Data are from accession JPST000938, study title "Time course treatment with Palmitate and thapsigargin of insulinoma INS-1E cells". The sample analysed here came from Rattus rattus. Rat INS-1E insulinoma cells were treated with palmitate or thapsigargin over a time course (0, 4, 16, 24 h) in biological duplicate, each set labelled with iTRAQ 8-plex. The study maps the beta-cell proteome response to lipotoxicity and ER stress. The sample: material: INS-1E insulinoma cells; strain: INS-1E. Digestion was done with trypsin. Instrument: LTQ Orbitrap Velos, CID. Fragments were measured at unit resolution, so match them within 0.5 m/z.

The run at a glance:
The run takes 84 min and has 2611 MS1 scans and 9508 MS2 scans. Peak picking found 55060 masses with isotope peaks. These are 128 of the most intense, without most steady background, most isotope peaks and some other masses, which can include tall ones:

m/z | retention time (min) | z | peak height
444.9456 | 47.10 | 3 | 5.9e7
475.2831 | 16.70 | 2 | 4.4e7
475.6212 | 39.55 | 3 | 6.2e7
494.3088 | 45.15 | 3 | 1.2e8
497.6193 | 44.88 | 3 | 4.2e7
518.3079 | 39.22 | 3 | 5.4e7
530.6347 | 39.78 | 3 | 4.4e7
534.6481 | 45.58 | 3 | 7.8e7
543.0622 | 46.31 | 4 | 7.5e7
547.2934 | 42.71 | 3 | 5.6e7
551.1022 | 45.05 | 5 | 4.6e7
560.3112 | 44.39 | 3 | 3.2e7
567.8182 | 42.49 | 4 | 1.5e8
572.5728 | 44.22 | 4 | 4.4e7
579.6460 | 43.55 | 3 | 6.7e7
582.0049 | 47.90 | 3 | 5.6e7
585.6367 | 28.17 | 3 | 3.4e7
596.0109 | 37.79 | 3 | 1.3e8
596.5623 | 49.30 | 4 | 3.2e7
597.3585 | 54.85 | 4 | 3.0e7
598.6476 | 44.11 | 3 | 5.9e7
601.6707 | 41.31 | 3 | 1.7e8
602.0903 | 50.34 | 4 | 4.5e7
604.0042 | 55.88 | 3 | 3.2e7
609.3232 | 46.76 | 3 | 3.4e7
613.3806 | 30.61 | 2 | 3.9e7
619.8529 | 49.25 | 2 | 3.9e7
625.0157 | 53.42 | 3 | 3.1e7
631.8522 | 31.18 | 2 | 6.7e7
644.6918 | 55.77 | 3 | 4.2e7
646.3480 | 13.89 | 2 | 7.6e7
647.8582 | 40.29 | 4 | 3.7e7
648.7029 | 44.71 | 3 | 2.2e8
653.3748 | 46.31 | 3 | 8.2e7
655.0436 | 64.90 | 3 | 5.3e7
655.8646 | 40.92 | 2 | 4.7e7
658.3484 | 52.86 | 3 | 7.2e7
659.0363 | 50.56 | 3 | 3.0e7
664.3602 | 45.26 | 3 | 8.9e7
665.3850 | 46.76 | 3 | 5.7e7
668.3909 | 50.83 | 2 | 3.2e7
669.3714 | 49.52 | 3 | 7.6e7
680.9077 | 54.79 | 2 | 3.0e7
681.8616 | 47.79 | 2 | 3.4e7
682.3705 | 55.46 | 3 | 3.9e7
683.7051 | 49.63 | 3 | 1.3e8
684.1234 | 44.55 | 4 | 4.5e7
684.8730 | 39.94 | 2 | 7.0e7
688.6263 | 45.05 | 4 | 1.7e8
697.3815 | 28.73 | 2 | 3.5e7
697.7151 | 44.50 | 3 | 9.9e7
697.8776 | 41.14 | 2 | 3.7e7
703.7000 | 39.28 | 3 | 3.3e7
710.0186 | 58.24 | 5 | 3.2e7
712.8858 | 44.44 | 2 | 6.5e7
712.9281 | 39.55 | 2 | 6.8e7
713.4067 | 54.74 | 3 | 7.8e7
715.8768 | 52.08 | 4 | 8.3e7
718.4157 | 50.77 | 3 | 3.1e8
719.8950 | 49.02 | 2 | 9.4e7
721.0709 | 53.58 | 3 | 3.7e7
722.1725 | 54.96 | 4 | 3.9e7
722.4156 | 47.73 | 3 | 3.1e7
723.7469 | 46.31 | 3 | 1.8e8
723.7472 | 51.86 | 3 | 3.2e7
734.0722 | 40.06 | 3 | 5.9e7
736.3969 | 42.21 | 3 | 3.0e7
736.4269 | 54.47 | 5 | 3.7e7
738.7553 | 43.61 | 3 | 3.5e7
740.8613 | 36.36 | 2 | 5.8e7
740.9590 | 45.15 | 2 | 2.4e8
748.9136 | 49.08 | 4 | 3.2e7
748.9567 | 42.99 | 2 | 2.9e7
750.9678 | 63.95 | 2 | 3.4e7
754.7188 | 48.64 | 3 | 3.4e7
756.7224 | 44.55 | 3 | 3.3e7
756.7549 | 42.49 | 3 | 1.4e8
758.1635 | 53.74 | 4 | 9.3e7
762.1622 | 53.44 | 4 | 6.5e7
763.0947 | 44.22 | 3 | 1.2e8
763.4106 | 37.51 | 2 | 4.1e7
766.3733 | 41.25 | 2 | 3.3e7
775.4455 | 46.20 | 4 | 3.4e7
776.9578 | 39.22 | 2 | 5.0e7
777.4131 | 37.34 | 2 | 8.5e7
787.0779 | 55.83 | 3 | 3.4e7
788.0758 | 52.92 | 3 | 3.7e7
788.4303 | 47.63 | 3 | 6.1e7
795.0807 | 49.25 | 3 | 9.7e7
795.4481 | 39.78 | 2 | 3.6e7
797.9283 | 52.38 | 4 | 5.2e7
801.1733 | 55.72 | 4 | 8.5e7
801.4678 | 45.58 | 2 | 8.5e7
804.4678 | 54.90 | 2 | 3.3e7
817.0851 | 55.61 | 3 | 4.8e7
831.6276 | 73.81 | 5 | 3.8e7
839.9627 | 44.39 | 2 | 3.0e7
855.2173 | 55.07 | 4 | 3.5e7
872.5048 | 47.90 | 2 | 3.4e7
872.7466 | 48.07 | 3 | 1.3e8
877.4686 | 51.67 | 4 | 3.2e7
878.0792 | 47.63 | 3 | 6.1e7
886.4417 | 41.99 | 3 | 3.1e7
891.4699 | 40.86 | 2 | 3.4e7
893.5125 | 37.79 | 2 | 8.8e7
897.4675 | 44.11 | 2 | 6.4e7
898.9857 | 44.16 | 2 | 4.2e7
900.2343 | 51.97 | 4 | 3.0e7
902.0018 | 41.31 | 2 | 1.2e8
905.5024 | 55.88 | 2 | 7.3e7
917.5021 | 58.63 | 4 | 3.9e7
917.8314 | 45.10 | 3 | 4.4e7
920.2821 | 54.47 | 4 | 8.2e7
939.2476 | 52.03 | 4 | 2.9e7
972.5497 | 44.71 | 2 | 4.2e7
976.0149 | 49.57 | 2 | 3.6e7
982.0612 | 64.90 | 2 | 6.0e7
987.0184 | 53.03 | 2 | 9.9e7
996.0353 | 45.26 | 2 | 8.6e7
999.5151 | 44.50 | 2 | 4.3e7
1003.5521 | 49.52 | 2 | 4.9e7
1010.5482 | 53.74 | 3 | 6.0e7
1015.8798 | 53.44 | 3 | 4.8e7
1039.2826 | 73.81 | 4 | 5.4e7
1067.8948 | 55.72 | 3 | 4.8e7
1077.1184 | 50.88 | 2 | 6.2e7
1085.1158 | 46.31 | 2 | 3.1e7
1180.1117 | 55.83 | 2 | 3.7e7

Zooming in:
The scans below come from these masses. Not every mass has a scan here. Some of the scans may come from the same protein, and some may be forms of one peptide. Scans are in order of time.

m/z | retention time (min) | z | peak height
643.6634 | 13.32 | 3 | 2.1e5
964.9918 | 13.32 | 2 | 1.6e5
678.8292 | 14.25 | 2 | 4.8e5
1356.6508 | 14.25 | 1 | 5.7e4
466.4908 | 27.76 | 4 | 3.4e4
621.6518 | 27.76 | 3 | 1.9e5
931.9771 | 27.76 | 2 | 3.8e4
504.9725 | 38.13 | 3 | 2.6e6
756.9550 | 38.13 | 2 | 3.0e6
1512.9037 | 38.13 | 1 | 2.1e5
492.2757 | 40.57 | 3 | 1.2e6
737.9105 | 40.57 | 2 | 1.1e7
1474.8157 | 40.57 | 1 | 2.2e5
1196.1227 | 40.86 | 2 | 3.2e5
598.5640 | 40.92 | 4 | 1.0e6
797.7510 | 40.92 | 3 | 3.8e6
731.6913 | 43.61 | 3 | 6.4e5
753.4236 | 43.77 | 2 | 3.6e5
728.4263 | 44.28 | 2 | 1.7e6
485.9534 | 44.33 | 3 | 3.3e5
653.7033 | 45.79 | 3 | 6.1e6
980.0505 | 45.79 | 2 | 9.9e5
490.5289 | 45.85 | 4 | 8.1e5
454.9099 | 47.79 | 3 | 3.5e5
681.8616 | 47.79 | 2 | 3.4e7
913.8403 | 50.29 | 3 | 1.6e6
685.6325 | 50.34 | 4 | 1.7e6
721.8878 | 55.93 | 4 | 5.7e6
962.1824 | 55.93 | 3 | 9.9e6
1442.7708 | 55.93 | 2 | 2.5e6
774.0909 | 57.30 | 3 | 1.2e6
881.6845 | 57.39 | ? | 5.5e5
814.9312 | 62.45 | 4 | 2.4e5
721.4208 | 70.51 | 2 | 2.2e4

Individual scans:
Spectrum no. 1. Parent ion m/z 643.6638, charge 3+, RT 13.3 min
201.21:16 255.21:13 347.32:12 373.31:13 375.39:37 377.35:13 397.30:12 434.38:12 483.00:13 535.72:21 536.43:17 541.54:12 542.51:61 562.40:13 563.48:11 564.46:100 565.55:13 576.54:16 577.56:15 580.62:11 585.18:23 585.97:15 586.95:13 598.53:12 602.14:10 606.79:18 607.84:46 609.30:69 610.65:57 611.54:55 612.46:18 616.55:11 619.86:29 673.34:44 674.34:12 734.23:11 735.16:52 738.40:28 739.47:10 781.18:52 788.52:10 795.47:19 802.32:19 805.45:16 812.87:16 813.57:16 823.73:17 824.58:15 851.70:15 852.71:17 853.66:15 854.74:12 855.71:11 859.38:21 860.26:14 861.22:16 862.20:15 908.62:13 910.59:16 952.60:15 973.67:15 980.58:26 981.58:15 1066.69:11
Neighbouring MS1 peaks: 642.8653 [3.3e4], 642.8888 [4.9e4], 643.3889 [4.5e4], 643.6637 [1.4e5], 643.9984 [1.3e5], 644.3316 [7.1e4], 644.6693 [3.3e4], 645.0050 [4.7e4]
Marked peaks: 255.21 (y2-NH3), 373.31 (y3), 542.51 (y12+++), 564.46 (y8++), 673.34 (b5), 674.34 (b5 isotope), 735.16 (y11++), 788.52 (y4-NH3), 802.32 (b6), 805.45 (y4), 812.87 (y12++), 859.38 (b7), 860.26 (b7 isotope), 973.67 (y6)
Potential peptides:
  [Acetyl]-M[Oxidation]DRPDEGPPAK[iTRAQ8plex]TPR - firm, 99%
Source protein: Testis-specific Y-encoded-like protein 2 (Tspyl2, A0A096MJ32, Rattus norvegicus)

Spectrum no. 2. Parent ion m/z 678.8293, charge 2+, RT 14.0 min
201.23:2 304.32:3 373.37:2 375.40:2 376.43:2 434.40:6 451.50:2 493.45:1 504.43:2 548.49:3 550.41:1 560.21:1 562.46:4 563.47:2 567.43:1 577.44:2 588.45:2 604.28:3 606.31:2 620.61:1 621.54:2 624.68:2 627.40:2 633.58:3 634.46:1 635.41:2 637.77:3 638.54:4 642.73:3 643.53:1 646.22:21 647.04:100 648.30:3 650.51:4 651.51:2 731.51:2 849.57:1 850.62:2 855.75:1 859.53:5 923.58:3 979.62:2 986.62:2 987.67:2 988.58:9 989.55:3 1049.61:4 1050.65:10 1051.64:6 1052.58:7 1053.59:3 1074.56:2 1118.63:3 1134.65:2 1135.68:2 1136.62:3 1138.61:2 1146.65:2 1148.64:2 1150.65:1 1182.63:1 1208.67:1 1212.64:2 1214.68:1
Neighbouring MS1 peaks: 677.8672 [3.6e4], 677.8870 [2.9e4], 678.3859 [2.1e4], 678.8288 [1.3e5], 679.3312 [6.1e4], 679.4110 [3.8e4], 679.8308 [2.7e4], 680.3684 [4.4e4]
Marked peaks: 304.32 (y2), 434.40 (b1), 562.46 (b2), 563.47 (b2 isotope), 633.58 (b3), 634.46 (b3 isotope), 1053.59 (b6)
Potential peptides:
  [iTRAQ8plex]-EQAM[Oxidation]C[Carbamidomethyl]LER - good, 90%
Source protein: Pituitary adenylate cyclase-activating polypeptide type I receptor (Adcyap1r1, P32215, Rattus norvegicus)

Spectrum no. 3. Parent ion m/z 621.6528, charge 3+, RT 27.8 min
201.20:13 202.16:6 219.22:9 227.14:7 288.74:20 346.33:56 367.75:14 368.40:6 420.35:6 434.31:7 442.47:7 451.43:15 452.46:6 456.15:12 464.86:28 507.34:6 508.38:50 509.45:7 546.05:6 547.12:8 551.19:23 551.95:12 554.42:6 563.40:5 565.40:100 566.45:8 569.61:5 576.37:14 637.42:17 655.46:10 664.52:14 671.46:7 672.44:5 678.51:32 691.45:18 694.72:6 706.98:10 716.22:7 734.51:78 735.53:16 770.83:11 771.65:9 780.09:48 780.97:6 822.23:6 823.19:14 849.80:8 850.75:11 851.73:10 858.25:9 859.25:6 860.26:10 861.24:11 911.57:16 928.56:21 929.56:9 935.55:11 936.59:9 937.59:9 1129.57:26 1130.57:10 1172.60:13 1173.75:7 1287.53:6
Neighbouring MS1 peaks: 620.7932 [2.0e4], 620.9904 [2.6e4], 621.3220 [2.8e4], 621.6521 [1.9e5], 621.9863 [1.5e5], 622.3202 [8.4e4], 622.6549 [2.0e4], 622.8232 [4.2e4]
Marked peaks: 288.74 (b2++), 346.33 (b3++), 367.75 (y4++), 434.31 (y1-NH3), 451.43 (y1), 452.46 (y1 isotope), 456.15 (b5++), 508.38 (y2), 509.45 (y2 isotope), 565.40 (b6++), 576.37 (b2), 637.42 (y3), 678.51 (b8++), 691.45 (b3), 706.98 (b9++), 734.51 (y4), 735.53 (y4 isotope), 911.57 (b5), 935.55 (y5-NH3), 1129.57 (b6), 1130.57 (b6 isotope), 1172.60 (y7), 1173.75 (y7 isotope), 1287.53 (y8)
Potential peptides:
  [iTRAQ8plex]-RDDGYW[Dioxidation]PEGK[iTRAQ8plex] - good, 90%
Source protein: Scaffold attachment factor B2 (Safb2, A0A8I6AJV7, Rattus norvegicus)

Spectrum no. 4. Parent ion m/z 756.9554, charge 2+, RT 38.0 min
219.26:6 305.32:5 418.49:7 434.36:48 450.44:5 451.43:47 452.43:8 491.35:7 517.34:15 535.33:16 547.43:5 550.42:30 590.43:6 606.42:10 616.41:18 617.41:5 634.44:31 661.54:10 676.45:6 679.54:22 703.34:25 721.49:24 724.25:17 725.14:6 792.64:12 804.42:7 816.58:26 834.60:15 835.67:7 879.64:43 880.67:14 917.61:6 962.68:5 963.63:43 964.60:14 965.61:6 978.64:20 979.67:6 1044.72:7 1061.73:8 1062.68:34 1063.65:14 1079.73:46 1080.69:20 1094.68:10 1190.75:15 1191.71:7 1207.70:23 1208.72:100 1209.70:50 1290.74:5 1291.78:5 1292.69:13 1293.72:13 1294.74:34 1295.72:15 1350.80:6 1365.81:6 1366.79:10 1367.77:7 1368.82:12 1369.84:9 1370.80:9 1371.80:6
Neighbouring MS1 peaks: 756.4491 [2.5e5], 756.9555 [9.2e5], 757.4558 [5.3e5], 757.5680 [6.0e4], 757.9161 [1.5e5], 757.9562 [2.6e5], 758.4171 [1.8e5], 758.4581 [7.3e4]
Marked peaks: 434.36 (b1), 451.43 (y1), 452.43 (y1 isotope), 517.34 (b2-H2O), 535.33 (b2), 550.42 (y2), 606.42 (a3), 616.41 (b3-H2O), 634.44 (b3), 661.54 (y3-H2O), 679.54 (y3), 721.49 (b4), 792.64 (y4), 816.58 (b5-H2O), 834.60 (b5), 835.67 (b5 isotope), 879.64 (y5), 880.67 (y5 isotope), 963.63 (b6), 964.60 (b6 isotope), 978.64 (y6), 979.67 (y6 isotope), 1044.72 (b7-H2O), 1061.73 (y7-H2O), 1062.68 (b7), 1063.65 (b7 isotope), 1079.73 (y7), 1080.69 (y7 isotope)
Potential peptides:
  [iTRAQ8plex]-ETVSIEVK[iTRAQ8plex] - firm, 99%
Source protein: Methyl-CpG-binding protein 2 (Mecp2, Q00566, Rattus norvegicus)

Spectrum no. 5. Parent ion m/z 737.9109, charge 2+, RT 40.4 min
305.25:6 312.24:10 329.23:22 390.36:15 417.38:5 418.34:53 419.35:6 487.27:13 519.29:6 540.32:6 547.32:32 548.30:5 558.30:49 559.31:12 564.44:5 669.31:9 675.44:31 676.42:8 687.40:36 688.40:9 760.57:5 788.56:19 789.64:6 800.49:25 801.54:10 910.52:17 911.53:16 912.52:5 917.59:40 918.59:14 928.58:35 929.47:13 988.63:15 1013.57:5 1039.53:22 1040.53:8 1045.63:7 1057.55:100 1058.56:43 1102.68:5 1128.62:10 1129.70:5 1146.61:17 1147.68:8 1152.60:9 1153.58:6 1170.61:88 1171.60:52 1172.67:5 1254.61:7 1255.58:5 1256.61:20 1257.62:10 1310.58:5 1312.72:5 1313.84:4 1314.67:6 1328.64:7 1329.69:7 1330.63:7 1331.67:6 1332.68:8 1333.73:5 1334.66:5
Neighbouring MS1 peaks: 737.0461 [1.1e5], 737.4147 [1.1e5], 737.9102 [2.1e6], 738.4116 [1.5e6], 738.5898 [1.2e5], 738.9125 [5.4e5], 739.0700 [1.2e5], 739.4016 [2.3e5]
Marked peaks: 312.24 (y3-NH3), 329.23 (y3), 390.36 (a1), 418.34 (b1), 419.35 (b1 isotope), 487.27 (y5), 519.29 (a2), 540.32 (y6-H2O), 547.32 (b2), 548.30 (b2 isotope), 558.30 (y6), 559.31 (y6 isotope), 669.31 (y7-H2O), 675.44 (b3), 676.42 (b3 isotope), 687.40 (y7), 688.40 (y7 isotope), 760.57 (a4), 788.56 (b4), 789.64 (b4 isotope), 800.49 (y8), 801.54 (y8 isotope), 910.52 (y9-H2O), 917.59 (b5), 918.59 (b5 isotope), 928.58 (y9), 929.47 (y9 isotope), 988.63 (b6), 1039.53 (y10-H2O), 1045.63 (b7), 1057.55 (y10), 1058.56 (y10 isotope), 1128.62 (b8-H2O), 1146.61 (b8), 1147.68 (b8 isotope)
Potential peptides:
  [iTRAQ8plex]-IEQIEAGTPGR - firm, 99%
Source protein: Thioredoxin reductase 1, cytoplasmic (Txnrd1, O89049, Rattus norvegicus)

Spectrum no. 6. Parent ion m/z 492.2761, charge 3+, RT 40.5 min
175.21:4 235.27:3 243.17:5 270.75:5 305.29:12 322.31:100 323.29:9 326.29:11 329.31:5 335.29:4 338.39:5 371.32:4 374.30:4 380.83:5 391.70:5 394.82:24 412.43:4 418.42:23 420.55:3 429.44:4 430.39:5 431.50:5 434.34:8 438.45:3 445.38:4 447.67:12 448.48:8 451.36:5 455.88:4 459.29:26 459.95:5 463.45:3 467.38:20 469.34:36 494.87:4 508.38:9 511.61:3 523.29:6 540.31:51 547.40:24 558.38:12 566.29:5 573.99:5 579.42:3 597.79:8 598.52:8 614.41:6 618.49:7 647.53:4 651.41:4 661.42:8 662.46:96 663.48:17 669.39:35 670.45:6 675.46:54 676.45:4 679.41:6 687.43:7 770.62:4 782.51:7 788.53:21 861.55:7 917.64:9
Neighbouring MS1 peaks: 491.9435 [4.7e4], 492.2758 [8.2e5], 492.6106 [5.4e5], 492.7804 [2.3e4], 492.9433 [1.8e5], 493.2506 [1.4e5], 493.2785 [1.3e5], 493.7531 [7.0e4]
The same neutral mass as scan 5, at another charge and at about the same time. Shared peaks include scan 5's b1, b2, b3, b4, b5, y3, y6 and y7.
Marked peaks: 175.21 (y1), 329.31 (y3), 394.82 (b4++), 418.42 (b1), 430.39 (y4), 459.29 (b5++), 494.87 (b6++), 547.40 (b2), 558.38 (y6), 573.99 (b8++), 647.53 (a3), 675.46 (b3), 676.45 (b3 isotope), 687.43 (y7), 770.62 (b4-H2O), 782.51 (y8-H2O), 788.53 (b4), 917.64 (b5)
Potential peptides:
  [iTRAQ8plex]-IEQIEAGTPGR - firm, 99%
Source protein: Thioredoxin reductase 1, cytoplasmic (Txnrd1, O89049, Rattus norvegicus)

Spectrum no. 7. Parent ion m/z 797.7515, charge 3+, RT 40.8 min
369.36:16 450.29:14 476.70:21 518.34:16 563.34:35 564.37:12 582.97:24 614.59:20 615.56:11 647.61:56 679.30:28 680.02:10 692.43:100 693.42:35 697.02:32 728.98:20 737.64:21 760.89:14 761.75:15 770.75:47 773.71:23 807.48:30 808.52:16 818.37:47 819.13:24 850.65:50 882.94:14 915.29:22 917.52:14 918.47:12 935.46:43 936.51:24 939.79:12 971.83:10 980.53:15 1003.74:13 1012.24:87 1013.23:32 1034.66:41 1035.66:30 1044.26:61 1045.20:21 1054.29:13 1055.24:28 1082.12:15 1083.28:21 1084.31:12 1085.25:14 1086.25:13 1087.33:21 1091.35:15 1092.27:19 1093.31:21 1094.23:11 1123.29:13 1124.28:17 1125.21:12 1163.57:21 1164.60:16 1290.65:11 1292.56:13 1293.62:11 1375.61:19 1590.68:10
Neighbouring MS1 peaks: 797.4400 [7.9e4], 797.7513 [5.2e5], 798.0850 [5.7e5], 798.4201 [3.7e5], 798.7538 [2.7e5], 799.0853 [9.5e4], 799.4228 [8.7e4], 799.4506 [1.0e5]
Marked peaks: 369.36 (b1++), 450.29 (y3), 563.34 (y4), 564.37 (y4 isotope), 692.43 (y5), 693.42 (y5 isotope), 728.98 (b7++), 737.64 (b1), 807.48 (y6), 808.52 (y6 isotope), 850.65 (b9++), 915.29 (b10++), 935.46 (y7), 936.51 (y7 isotope), 971.83 (b11++), 1034.66 (y8), 1035.66 (y8 isotope), 1163.57 (y9), 1164.60 (y9 isotope), 1292.56 (y10), 1293.62 (y10 isotope)
Potential peptides:
  [iTRAQ8plex]-K[iTRAQ8plex]SQM[Oxidation]EEVQDELFQR - firm, 99%
Source protein: Epidermal growth factor receptor kinase substrate 8 (Eps8, F1M3L7, Rattus norvegicus)

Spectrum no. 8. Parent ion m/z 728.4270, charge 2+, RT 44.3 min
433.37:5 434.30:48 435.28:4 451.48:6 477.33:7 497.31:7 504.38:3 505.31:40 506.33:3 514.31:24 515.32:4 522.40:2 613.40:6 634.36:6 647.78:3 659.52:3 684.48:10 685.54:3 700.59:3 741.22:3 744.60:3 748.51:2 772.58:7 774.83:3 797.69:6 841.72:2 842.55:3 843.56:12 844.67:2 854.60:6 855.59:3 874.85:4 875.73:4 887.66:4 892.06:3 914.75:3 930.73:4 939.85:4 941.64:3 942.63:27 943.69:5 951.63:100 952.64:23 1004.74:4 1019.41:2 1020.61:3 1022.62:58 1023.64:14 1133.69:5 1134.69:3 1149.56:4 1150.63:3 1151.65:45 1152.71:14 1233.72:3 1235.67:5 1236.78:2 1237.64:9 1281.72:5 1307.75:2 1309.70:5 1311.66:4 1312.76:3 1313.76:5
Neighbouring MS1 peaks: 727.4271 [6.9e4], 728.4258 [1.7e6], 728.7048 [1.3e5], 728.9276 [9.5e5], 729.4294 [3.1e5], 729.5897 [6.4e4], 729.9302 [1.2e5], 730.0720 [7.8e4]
Marked peaks: 434.30 (b1), 435.28 (b1 isotope), 477.33 (a2), 497.31 (y4-NH3), 505.31 (b2), 506.33 (b2 isotope), 514.31 (y4), 515.32 (y4 isotope), 613.40 (y5), 659.52 (b4), 684.48 (y6), 685.54 (y6 isotope), 772.58 (b5), 843.56 (b6), 844.67 (b6 isotope), 854.60 (y8), 855.59 (y8 isotope), 942.63 (b7), 943.69 (b7 isotope), 951.63 (y9), 952.64 (y9 isotope), 1004.74 (y10-H2O), 1022.62 (y10), 1023.64 (y10 isotope), 1281.72 (b10)
Potential peptides:
  [iTRAQ8plex]-EAPGLAVPLER - firm, 99%
Source protein: Ubiquitin carboxyl-terminal hydrolase 42 (Usp42, D3ZU96, Rattus norvegicus)

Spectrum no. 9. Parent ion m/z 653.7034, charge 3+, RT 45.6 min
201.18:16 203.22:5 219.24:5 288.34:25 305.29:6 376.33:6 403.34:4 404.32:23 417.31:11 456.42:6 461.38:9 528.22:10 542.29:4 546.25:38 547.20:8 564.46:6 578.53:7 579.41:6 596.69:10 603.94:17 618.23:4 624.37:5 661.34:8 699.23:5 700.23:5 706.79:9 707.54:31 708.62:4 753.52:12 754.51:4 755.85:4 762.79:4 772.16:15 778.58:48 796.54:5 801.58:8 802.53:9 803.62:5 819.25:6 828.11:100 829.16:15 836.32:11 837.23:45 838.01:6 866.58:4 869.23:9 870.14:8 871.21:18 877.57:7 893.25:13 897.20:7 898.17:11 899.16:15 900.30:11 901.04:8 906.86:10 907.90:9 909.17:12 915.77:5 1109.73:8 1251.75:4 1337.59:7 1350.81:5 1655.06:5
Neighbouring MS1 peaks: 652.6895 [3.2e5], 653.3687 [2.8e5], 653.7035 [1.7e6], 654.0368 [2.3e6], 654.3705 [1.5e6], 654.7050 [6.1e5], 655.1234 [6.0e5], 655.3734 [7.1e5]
Marked peaks: 376.33 (a1), 404.32 (b1), 417.31 (y3), 461.38 (b2), 528.22 (y4-H2O), 546.25 (y4), 547.20 (y4 isotope), 603.94 (y7++), 624.37 (b3), 661.34 (y5), 707.54 (b7++), 753.52 (b4), 754.51 (b4 isotope), 772.16 (b8++), 778.58 (y10++), 828.11 (b9++), 866.58 (b5), 893.25 (b10++)
Potential peptides:
  [iTRAQ8plex]-VGYELK[iTRAQ8plex]DEIER - firm, 99%
Source protein: U4/U6 small nuclear ribonucleoprotein Prp31 (Prpf31, A6KS26, Rattus norvegicus)

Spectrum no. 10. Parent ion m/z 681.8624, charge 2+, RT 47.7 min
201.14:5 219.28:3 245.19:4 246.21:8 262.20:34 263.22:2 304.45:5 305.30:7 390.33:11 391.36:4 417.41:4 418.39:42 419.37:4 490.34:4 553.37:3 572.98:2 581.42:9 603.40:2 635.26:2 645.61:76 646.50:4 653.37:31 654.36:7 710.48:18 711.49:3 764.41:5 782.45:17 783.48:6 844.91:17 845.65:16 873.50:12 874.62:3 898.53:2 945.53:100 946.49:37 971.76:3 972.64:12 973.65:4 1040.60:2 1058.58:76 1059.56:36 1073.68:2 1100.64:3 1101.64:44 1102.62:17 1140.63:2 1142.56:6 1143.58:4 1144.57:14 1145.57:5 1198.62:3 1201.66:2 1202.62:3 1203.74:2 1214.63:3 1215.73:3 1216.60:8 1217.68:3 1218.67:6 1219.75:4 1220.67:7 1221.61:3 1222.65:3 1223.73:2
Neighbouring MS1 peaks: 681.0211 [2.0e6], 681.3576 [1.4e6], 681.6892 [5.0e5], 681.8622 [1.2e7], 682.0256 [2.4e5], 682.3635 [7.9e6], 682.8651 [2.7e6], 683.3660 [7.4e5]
Marked peaks: 245.19 (y2-NH3), 262.20 (y2), 390.33 (a1), 418.39 (b1), 419.37 (b1 isotope), 490.34 (y4), 553.37 (a2), 581.42 (b2), 653.37 (y5), 654.36 (y5 isotope), 710.48 (b3), 711.49 (b3 isotope), 764.41 (y6-H2O), 782.45 (y6), 783.48 (y6 isotope), 873.50 (b4), 874.62 (b4 isotope), 945.53 (y7), 946.49 (y7 isotope), 972.64 (b5), 973.65 (b5 isotope), 1073.68 (a6), 1101.64 (b6), 1102.62 (b6 isotope)
Potential peptides:
  [iTRAQ8plex]-IYEYVESR - firm, 99%
Source protein: U4/U6 small nuclear ribonucleoprotein Prp31 (Prpf31, A6KS26, Rattus norvegicus)

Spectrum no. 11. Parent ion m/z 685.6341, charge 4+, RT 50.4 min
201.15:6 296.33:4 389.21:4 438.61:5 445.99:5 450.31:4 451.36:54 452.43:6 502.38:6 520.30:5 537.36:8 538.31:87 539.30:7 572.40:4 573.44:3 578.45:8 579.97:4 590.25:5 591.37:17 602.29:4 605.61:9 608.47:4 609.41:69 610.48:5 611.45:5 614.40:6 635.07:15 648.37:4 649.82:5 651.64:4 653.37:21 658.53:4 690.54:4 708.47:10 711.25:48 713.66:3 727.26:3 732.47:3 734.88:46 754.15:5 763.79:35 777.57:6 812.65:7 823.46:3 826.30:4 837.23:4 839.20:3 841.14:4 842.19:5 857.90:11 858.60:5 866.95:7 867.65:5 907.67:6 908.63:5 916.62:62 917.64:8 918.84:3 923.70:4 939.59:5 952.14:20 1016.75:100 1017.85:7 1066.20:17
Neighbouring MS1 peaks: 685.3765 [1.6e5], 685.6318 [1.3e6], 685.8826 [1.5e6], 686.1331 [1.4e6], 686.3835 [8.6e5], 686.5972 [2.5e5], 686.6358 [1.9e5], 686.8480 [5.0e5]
Marked peaks: 451.36 (y1), 452.43 (y1 isotope), 538.31 (y2), 539.30 (y2 isotope), 591.37 (y3-H2O), 605.61 (y9++), 609.41 (y3), 610.48 (y3 isotope), 653.37 (b9++), 690.54 (y4-H2O), 708.47 (y4), 777.57 (b4), 823.46 (b12++), 857.90 (b13-H2O++), 866.95 (b13++), 916.62 (b14++), 952.14 (b15++), 1016.75 (b16++), 1066.20 (b17++)
Potential peptides:
  [iTRAQ8plex]-VIM[Oxidation]IVTDGRPQDSVAEVASK[iTRAQ8plex] - firm, 99%
Source protein: Matrilin 2 (Matn2, F1LXS3, Rattus norvegicus)

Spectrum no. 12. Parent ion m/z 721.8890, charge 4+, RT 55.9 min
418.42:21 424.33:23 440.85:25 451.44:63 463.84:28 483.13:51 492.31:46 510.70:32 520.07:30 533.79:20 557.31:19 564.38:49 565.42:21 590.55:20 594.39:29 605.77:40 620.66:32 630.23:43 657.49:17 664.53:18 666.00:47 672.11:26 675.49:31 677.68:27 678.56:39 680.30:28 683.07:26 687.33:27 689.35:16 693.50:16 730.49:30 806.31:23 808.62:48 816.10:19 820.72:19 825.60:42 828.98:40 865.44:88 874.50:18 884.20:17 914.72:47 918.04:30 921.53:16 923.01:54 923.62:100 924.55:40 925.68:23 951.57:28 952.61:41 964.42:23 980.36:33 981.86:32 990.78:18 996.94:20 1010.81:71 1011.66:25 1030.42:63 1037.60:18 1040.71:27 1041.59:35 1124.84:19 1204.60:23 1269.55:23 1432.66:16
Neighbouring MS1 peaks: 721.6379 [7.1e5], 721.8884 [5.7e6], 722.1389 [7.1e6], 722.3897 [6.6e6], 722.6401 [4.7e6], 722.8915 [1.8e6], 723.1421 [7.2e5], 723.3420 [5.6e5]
Marked peaks: 418.42 (b1), 451.44 (y1), 483.13 (y6++), 564.38 (y2), 678.56 (b3), 683.07 (y10++), 693.50 (y3), 808.62 (y4), 825.60 (b4), 874.50 (y14++), 923.01 (y15++), 951.57 (y16++), 980.36 (y17++), 1010.81 (b17++), 1030.42 (y18++ or b18-H2O++), 1040.71 (b7)
Potential peptides:
  [iTRAQ8plex]-IM[Oxidation]LFTGGPPTQGPGM[Oxidation]VVGDELK[iTRAQ8plex] - firm, 99%
Source protein: Protein transport protein SEC23 (Sec23b, A0A8I5ZKS5, Rattus norvegicus)

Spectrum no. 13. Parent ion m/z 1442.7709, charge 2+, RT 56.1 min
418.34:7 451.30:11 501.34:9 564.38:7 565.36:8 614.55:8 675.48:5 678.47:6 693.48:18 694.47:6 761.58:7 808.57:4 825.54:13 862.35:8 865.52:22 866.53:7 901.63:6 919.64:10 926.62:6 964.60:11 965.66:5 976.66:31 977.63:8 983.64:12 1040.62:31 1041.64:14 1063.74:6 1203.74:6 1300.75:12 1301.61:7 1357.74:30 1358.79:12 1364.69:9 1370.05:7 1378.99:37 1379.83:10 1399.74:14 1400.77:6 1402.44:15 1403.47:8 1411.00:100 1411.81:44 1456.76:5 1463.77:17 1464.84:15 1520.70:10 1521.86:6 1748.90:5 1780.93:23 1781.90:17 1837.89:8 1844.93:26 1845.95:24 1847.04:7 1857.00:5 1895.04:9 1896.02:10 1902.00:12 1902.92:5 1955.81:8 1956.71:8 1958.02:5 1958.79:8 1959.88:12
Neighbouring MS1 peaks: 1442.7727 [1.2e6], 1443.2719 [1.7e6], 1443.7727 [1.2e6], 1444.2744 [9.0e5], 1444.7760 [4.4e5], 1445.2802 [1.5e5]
The same neutral mass as scan 12, in a different charge state and at about the same time. Shared peaks include that scan's b1, b3, b4, b7, y1, y2, y3 and y4.
Marked peaks: 418.34 (b1), 451.30 (y1), 564.38 (y2), 565.36 (b2), 675.48 (y3-H2O), 678.47 (b3), 693.48 (y3), 694.47 (y3 isotope), 808.57 (y4), 825.54 (b4), 865.52 (y5), 866.53 (y5 isotope), 926.62 (b5), 964.60 (y6), 983.64 (b6), 1040.62 (b7), 1041.64 (b7 isotope), 1063.74 (y7), 1364.69 (y10), 1463.77 (b11), 1464.84 (b11 isotope), 1520.70 (b12), 1521.86 (b12 isotope), 1844.93 (y15), 1845.95 (y15 isotope), 1902.00 (y16)
Potential peptides:
  [iTRAQ8plex]-IM[Oxidation]LFTGGPPTQGPGM[Oxidation]VVGDELK[iTRAQ8plex] - firm, 99%
Source protein: Protein transport protein SEC23 (Sec23b, A0A8I5ZKS5, Rattus norvegicus)

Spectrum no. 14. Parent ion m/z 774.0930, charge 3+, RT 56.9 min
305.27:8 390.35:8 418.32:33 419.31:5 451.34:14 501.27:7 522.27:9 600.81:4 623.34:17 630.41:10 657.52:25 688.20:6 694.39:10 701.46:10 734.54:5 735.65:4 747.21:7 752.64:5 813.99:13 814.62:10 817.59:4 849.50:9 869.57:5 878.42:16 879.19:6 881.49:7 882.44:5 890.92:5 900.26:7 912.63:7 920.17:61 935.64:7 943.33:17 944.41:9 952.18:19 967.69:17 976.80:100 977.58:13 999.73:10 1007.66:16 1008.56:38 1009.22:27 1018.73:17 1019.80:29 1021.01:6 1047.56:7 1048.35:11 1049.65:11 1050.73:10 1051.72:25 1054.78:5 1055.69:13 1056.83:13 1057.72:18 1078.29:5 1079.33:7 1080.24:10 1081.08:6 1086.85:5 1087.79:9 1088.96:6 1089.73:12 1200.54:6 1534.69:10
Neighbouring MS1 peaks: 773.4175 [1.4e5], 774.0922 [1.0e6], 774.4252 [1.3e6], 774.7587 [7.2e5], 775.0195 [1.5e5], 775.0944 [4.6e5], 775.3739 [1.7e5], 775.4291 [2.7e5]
Marked peaks: 390.35 (a1), 418.32 (b1), 419.31 (b1 isotope), 451.34 (y1), 522.27 (y2), 600.81 (y7++), 623.34 (y3), 657.52 (y8++), 694.39 (b3), 734.54 (y4-H2O), 752.64 (y4), 813.99 (y11++), 849.50 (b11++), 869.57 (y12-H2O++), 878.42 (b5 or y12++), 881.49 (y5), 882.44 (y5 isotope), 900.26 (b12++), 935.64 (b13++), 952.18 (y13++), 1007.66 (b6), 1200.54 (y7)
Potential peptides:
  [iTRAQ8plex]-IM[Oxidation]EAIELYREETAK[iTRAQ8plex] - firm, 99%
Source protein: WD repeat-containing protein 3 (Wdr3, A6K3F8, Rattus norvegicus)

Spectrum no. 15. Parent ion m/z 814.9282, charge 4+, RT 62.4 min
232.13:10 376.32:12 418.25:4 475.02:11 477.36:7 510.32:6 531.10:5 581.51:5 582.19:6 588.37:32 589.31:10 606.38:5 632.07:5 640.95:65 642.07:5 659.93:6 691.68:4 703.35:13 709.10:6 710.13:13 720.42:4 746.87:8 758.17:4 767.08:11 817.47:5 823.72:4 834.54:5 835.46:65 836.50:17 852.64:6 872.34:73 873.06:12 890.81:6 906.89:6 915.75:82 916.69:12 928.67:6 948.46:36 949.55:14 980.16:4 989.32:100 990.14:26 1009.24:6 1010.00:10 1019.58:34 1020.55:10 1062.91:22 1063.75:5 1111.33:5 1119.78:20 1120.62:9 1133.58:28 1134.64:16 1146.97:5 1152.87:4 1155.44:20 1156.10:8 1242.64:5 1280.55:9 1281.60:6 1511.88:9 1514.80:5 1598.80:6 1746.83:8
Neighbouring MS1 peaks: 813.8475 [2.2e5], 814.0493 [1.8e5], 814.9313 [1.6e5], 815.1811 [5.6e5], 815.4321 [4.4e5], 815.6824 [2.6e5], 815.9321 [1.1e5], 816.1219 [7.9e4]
Marked peaks: 232.13 (y2), 376.32 (b1), 418.25 (y4), 475.02 (b6++), 477.36 (b2), 510.32 (b7++), 588.37 (y6), 589.31 (y6 isotope), 606.38 (b3), 640.95 (b9++), 703.35 (y7), 710.13 (y13++), 720.42 (b4), 746.87 (y20+++), 767.08 (y14++), 817.47 (b5-H2O), 823.72 (y15++), 835.46 (b5), 836.50 (b5 isotope), 872.34 (y16++), 915.75 (y17++), 948.46 (b6), 949.55 (b6 isotope), 980.16 (y18-H2O++), 989.32 (y18++), 1019.58 (b7), 1020.55 (b7 isotope), 1062.91 (y19++), 1119.78 (y20++), 1133.58 (b8), 1134.64 (b8 isotope), 1152.87 (b18++), 1155.44 (y21++), 1280.55 (b9), 1281.60 (b9 isotope), 1514.80 (b11)
Potential peptides:
  [iTRAQ8plex]-ATENDIANFFSPLNPIRVHIDIGADGR - firm, 99%
Source protein: Heterogeneous nuclear ribonucleoprotein H3 (Hnrnph3, D4ABK7, Rattus norvegicus)

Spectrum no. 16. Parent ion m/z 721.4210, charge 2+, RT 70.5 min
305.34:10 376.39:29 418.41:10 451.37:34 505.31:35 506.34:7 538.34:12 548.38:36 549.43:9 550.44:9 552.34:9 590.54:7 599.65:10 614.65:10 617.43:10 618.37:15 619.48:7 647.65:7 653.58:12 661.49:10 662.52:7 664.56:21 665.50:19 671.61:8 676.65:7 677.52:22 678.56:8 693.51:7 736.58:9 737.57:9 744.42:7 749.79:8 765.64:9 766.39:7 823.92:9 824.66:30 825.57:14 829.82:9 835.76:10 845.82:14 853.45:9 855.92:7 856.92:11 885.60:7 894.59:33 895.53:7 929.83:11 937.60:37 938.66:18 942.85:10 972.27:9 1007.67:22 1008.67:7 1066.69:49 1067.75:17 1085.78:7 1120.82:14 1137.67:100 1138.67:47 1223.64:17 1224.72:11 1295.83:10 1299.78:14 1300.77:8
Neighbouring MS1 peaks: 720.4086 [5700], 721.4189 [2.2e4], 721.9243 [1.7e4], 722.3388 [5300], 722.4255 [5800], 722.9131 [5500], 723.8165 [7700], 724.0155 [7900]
Marked peaks: 305.34 (y2-NH3), 376.39 (b1), 418.41 (y3-NH3), 505.31 (b2), 506.34 (b2 isotope), 548.38 (y4), 549.43 (y4 isotope), 590.54 (a3), 618.37 (b3), 619.48 (b3 isotope), 677.52 (y5), 678.56 (y5 isotope), 765.64 (b4), 824.66 (y6), 825.57 (y6 isotope), 894.59 (b5), 895.53 (b5 isotope), 937.60 (y7), 938.66 (y7 isotope), 1007.67 (b6), 1008.67 (b6 isotope), 1066.69 (y8), 1067.75 (y8 isotope), 1120.82 (b7)
Potential peptides:
  [iTRAQ8plex]-AELFELLFR - tentative, 50%
  [iTRAQ8plex]-AEIFEIIFR - tentative, 50%
I/L variants: identical fragment masses.
Source protein: Exportin-6 (Xpo6, A6I931, Rattus norvegicus)

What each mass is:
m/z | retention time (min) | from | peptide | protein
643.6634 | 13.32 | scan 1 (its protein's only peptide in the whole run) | [Acetyl]-M[Oxidation]DRPDEGPPAK[iTRAQ8plex]TPR | Tspyl2 (rests on one peptide)
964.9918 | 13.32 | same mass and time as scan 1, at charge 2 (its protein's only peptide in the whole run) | [Acetyl]-M[Oxidation]DRPDEGPPAK[iTRAQ8plex]TPR | Tspyl2 (rests on one peptide)
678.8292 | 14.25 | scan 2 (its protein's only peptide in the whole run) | [iTRAQ8plex]-EQAM[Oxidation]C[Carbamidomethyl]LER | Adcyap1r1 (rests on one peptide)
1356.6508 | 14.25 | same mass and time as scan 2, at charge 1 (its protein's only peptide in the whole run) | [iTRAQ8plex]-EQAM[Oxidation]C[Carbamidomethyl]LER | Adcyap1r1 (rests on one peptide)
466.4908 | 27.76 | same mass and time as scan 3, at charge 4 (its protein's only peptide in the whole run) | [iTRAQ8plex]-RDDGYW[Dioxidation]PEGK[iTRAQ8plex] | Safb2 (rests on one peptide)
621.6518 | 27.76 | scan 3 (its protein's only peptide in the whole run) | [iTRAQ8plex]-RDDGYW[Dioxidation]PEGK[iTRAQ8plex] | Safb2 (rests on one peptide)
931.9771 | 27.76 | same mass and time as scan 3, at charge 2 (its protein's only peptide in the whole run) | [iTRAQ8plex]-RDDGYW[Dioxidation]PEGK[iTRAQ8plex] | Safb2 (rests on one peptide)
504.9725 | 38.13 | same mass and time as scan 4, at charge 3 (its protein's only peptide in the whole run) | [iTRAQ8plex]-ETVSIEVK[iTRAQ8plex] | Mecp2 (rests on one peptide)
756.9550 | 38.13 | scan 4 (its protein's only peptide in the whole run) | [iTRAQ8plex]-ETVSIEVK[iTRAQ8plex] | Mecp2 (rests on one peptide)
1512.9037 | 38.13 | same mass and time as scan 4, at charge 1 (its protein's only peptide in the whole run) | [iTRAQ8plex]-ETVSIEVK[iTRAQ8plex] | Mecp2 (rests on one peptide)
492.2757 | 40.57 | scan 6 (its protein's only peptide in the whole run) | [iTRAQ8plex]-IEQIEAGTPGR | Txnrd1 (rests on one peptide)
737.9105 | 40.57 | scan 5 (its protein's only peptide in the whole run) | [iTRAQ8plex]-IEQIEAGTPGR | Txnrd1 (rests on one peptide)
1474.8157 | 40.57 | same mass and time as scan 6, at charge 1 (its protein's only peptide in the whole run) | [iTRAQ8plex]-IEQIEAGTPGR | Txnrd1 (rests on one peptide)
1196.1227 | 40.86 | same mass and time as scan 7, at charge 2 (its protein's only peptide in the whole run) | [iTRAQ8plex]-K[iTRAQ8plex]SQM[Oxidation]EEVQDELFQR | Eps8 (rests on one peptide)
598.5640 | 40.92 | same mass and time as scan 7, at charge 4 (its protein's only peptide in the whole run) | [iTRAQ8plex]-K[iTRAQ8plex]SQM[Oxidation]EEVQDELFQR | Eps8 (rests on one peptide)
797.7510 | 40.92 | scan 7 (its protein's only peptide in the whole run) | [iTRAQ8plex]-K[iTRAQ8plex]SQM[Oxidation]EEVQDELFQR | Eps8 (rests on one peptide)
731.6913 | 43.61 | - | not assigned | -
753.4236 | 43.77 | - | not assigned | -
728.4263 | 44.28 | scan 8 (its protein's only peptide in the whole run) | [iTRAQ8plex]-EAPGLAVPLER | Usp42 (rests on one peptide)
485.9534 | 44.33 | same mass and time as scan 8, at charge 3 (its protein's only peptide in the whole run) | [iTRAQ8plex]-EAPGLAVPLER | Usp42 (rests on one peptide)
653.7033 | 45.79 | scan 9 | [iTRAQ8plex]-VGYELK[iTRAQ8plex]DEIER | Prpf31
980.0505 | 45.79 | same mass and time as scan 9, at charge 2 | [iTRAQ8plex]-VGYELK[iTRAQ8plex]DEIER | Prpf31
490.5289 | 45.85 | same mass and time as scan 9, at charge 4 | [iTRAQ8plex]-VGYELK[iTRAQ8plex]DEIER | Prpf31
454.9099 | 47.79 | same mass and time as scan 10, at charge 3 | [iTRAQ8plex]-IYEYVESR | Prpf31
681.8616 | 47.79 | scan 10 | [iTRAQ8plex]-IYEYVESR | Prpf31
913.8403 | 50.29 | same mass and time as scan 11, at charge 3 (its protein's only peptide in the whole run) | [iTRAQ8plex]-VIM[Oxidation]IVTDGRPQDSVAEVASK[iTRAQ8plex] | Matn2 (rests on one peptide)
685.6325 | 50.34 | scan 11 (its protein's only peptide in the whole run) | [iTRAQ8plex]-VIM[Oxidation]IVTDGRPQDSVAEVASK[iTRAQ8plex] | Matn2 (rests on one peptide)
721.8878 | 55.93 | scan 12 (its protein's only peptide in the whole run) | [iTRAQ8plex]-IM[Oxidation]LFTGGPPTQGPGM[Oxidation]VVGDELK[iTRAQ8plex] | Sec23b (rests on one peptide)
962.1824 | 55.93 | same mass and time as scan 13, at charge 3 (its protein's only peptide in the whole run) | [iTRAQ8plex]-IM[Oxidation]LFTGGPPTQGPGM[Oxidation]VVGDELK[iTRAQ8plex] | Sec23b (rests on one peptide)
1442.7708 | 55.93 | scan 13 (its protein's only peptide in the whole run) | [iTRAQ8plex]-IM[Oxidation]LFTGGPPTQGPGM[Oxidation]VVGDELK[iTRAQ8plex] | Sec23b (rests on one peptide)
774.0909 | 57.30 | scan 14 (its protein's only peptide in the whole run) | [iTRAQ8plex]-IM[Oxidation]EAIELYREETAK[iTRAQ8plex] | Wdr3 (rests on one peptide)
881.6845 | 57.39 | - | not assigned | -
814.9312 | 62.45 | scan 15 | [iTRAQ8plex]-ATENDIANFFSPLNPIRVHIDIGADGR | Hnrnph3
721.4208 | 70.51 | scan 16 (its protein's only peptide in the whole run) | [iTRAQ8plex]-AELFELLFR (I or L uncertain) | Xpo6 (rests on one peptide)

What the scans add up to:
- Scans 9 and 10: 2 peptides of U4/U6 small nuclear ribonucleoprotein Prp31 (Prpf31, A6KS26, Rattus norvegicus). These scans cover residues 204-211 and 316-326 of its 499 residues.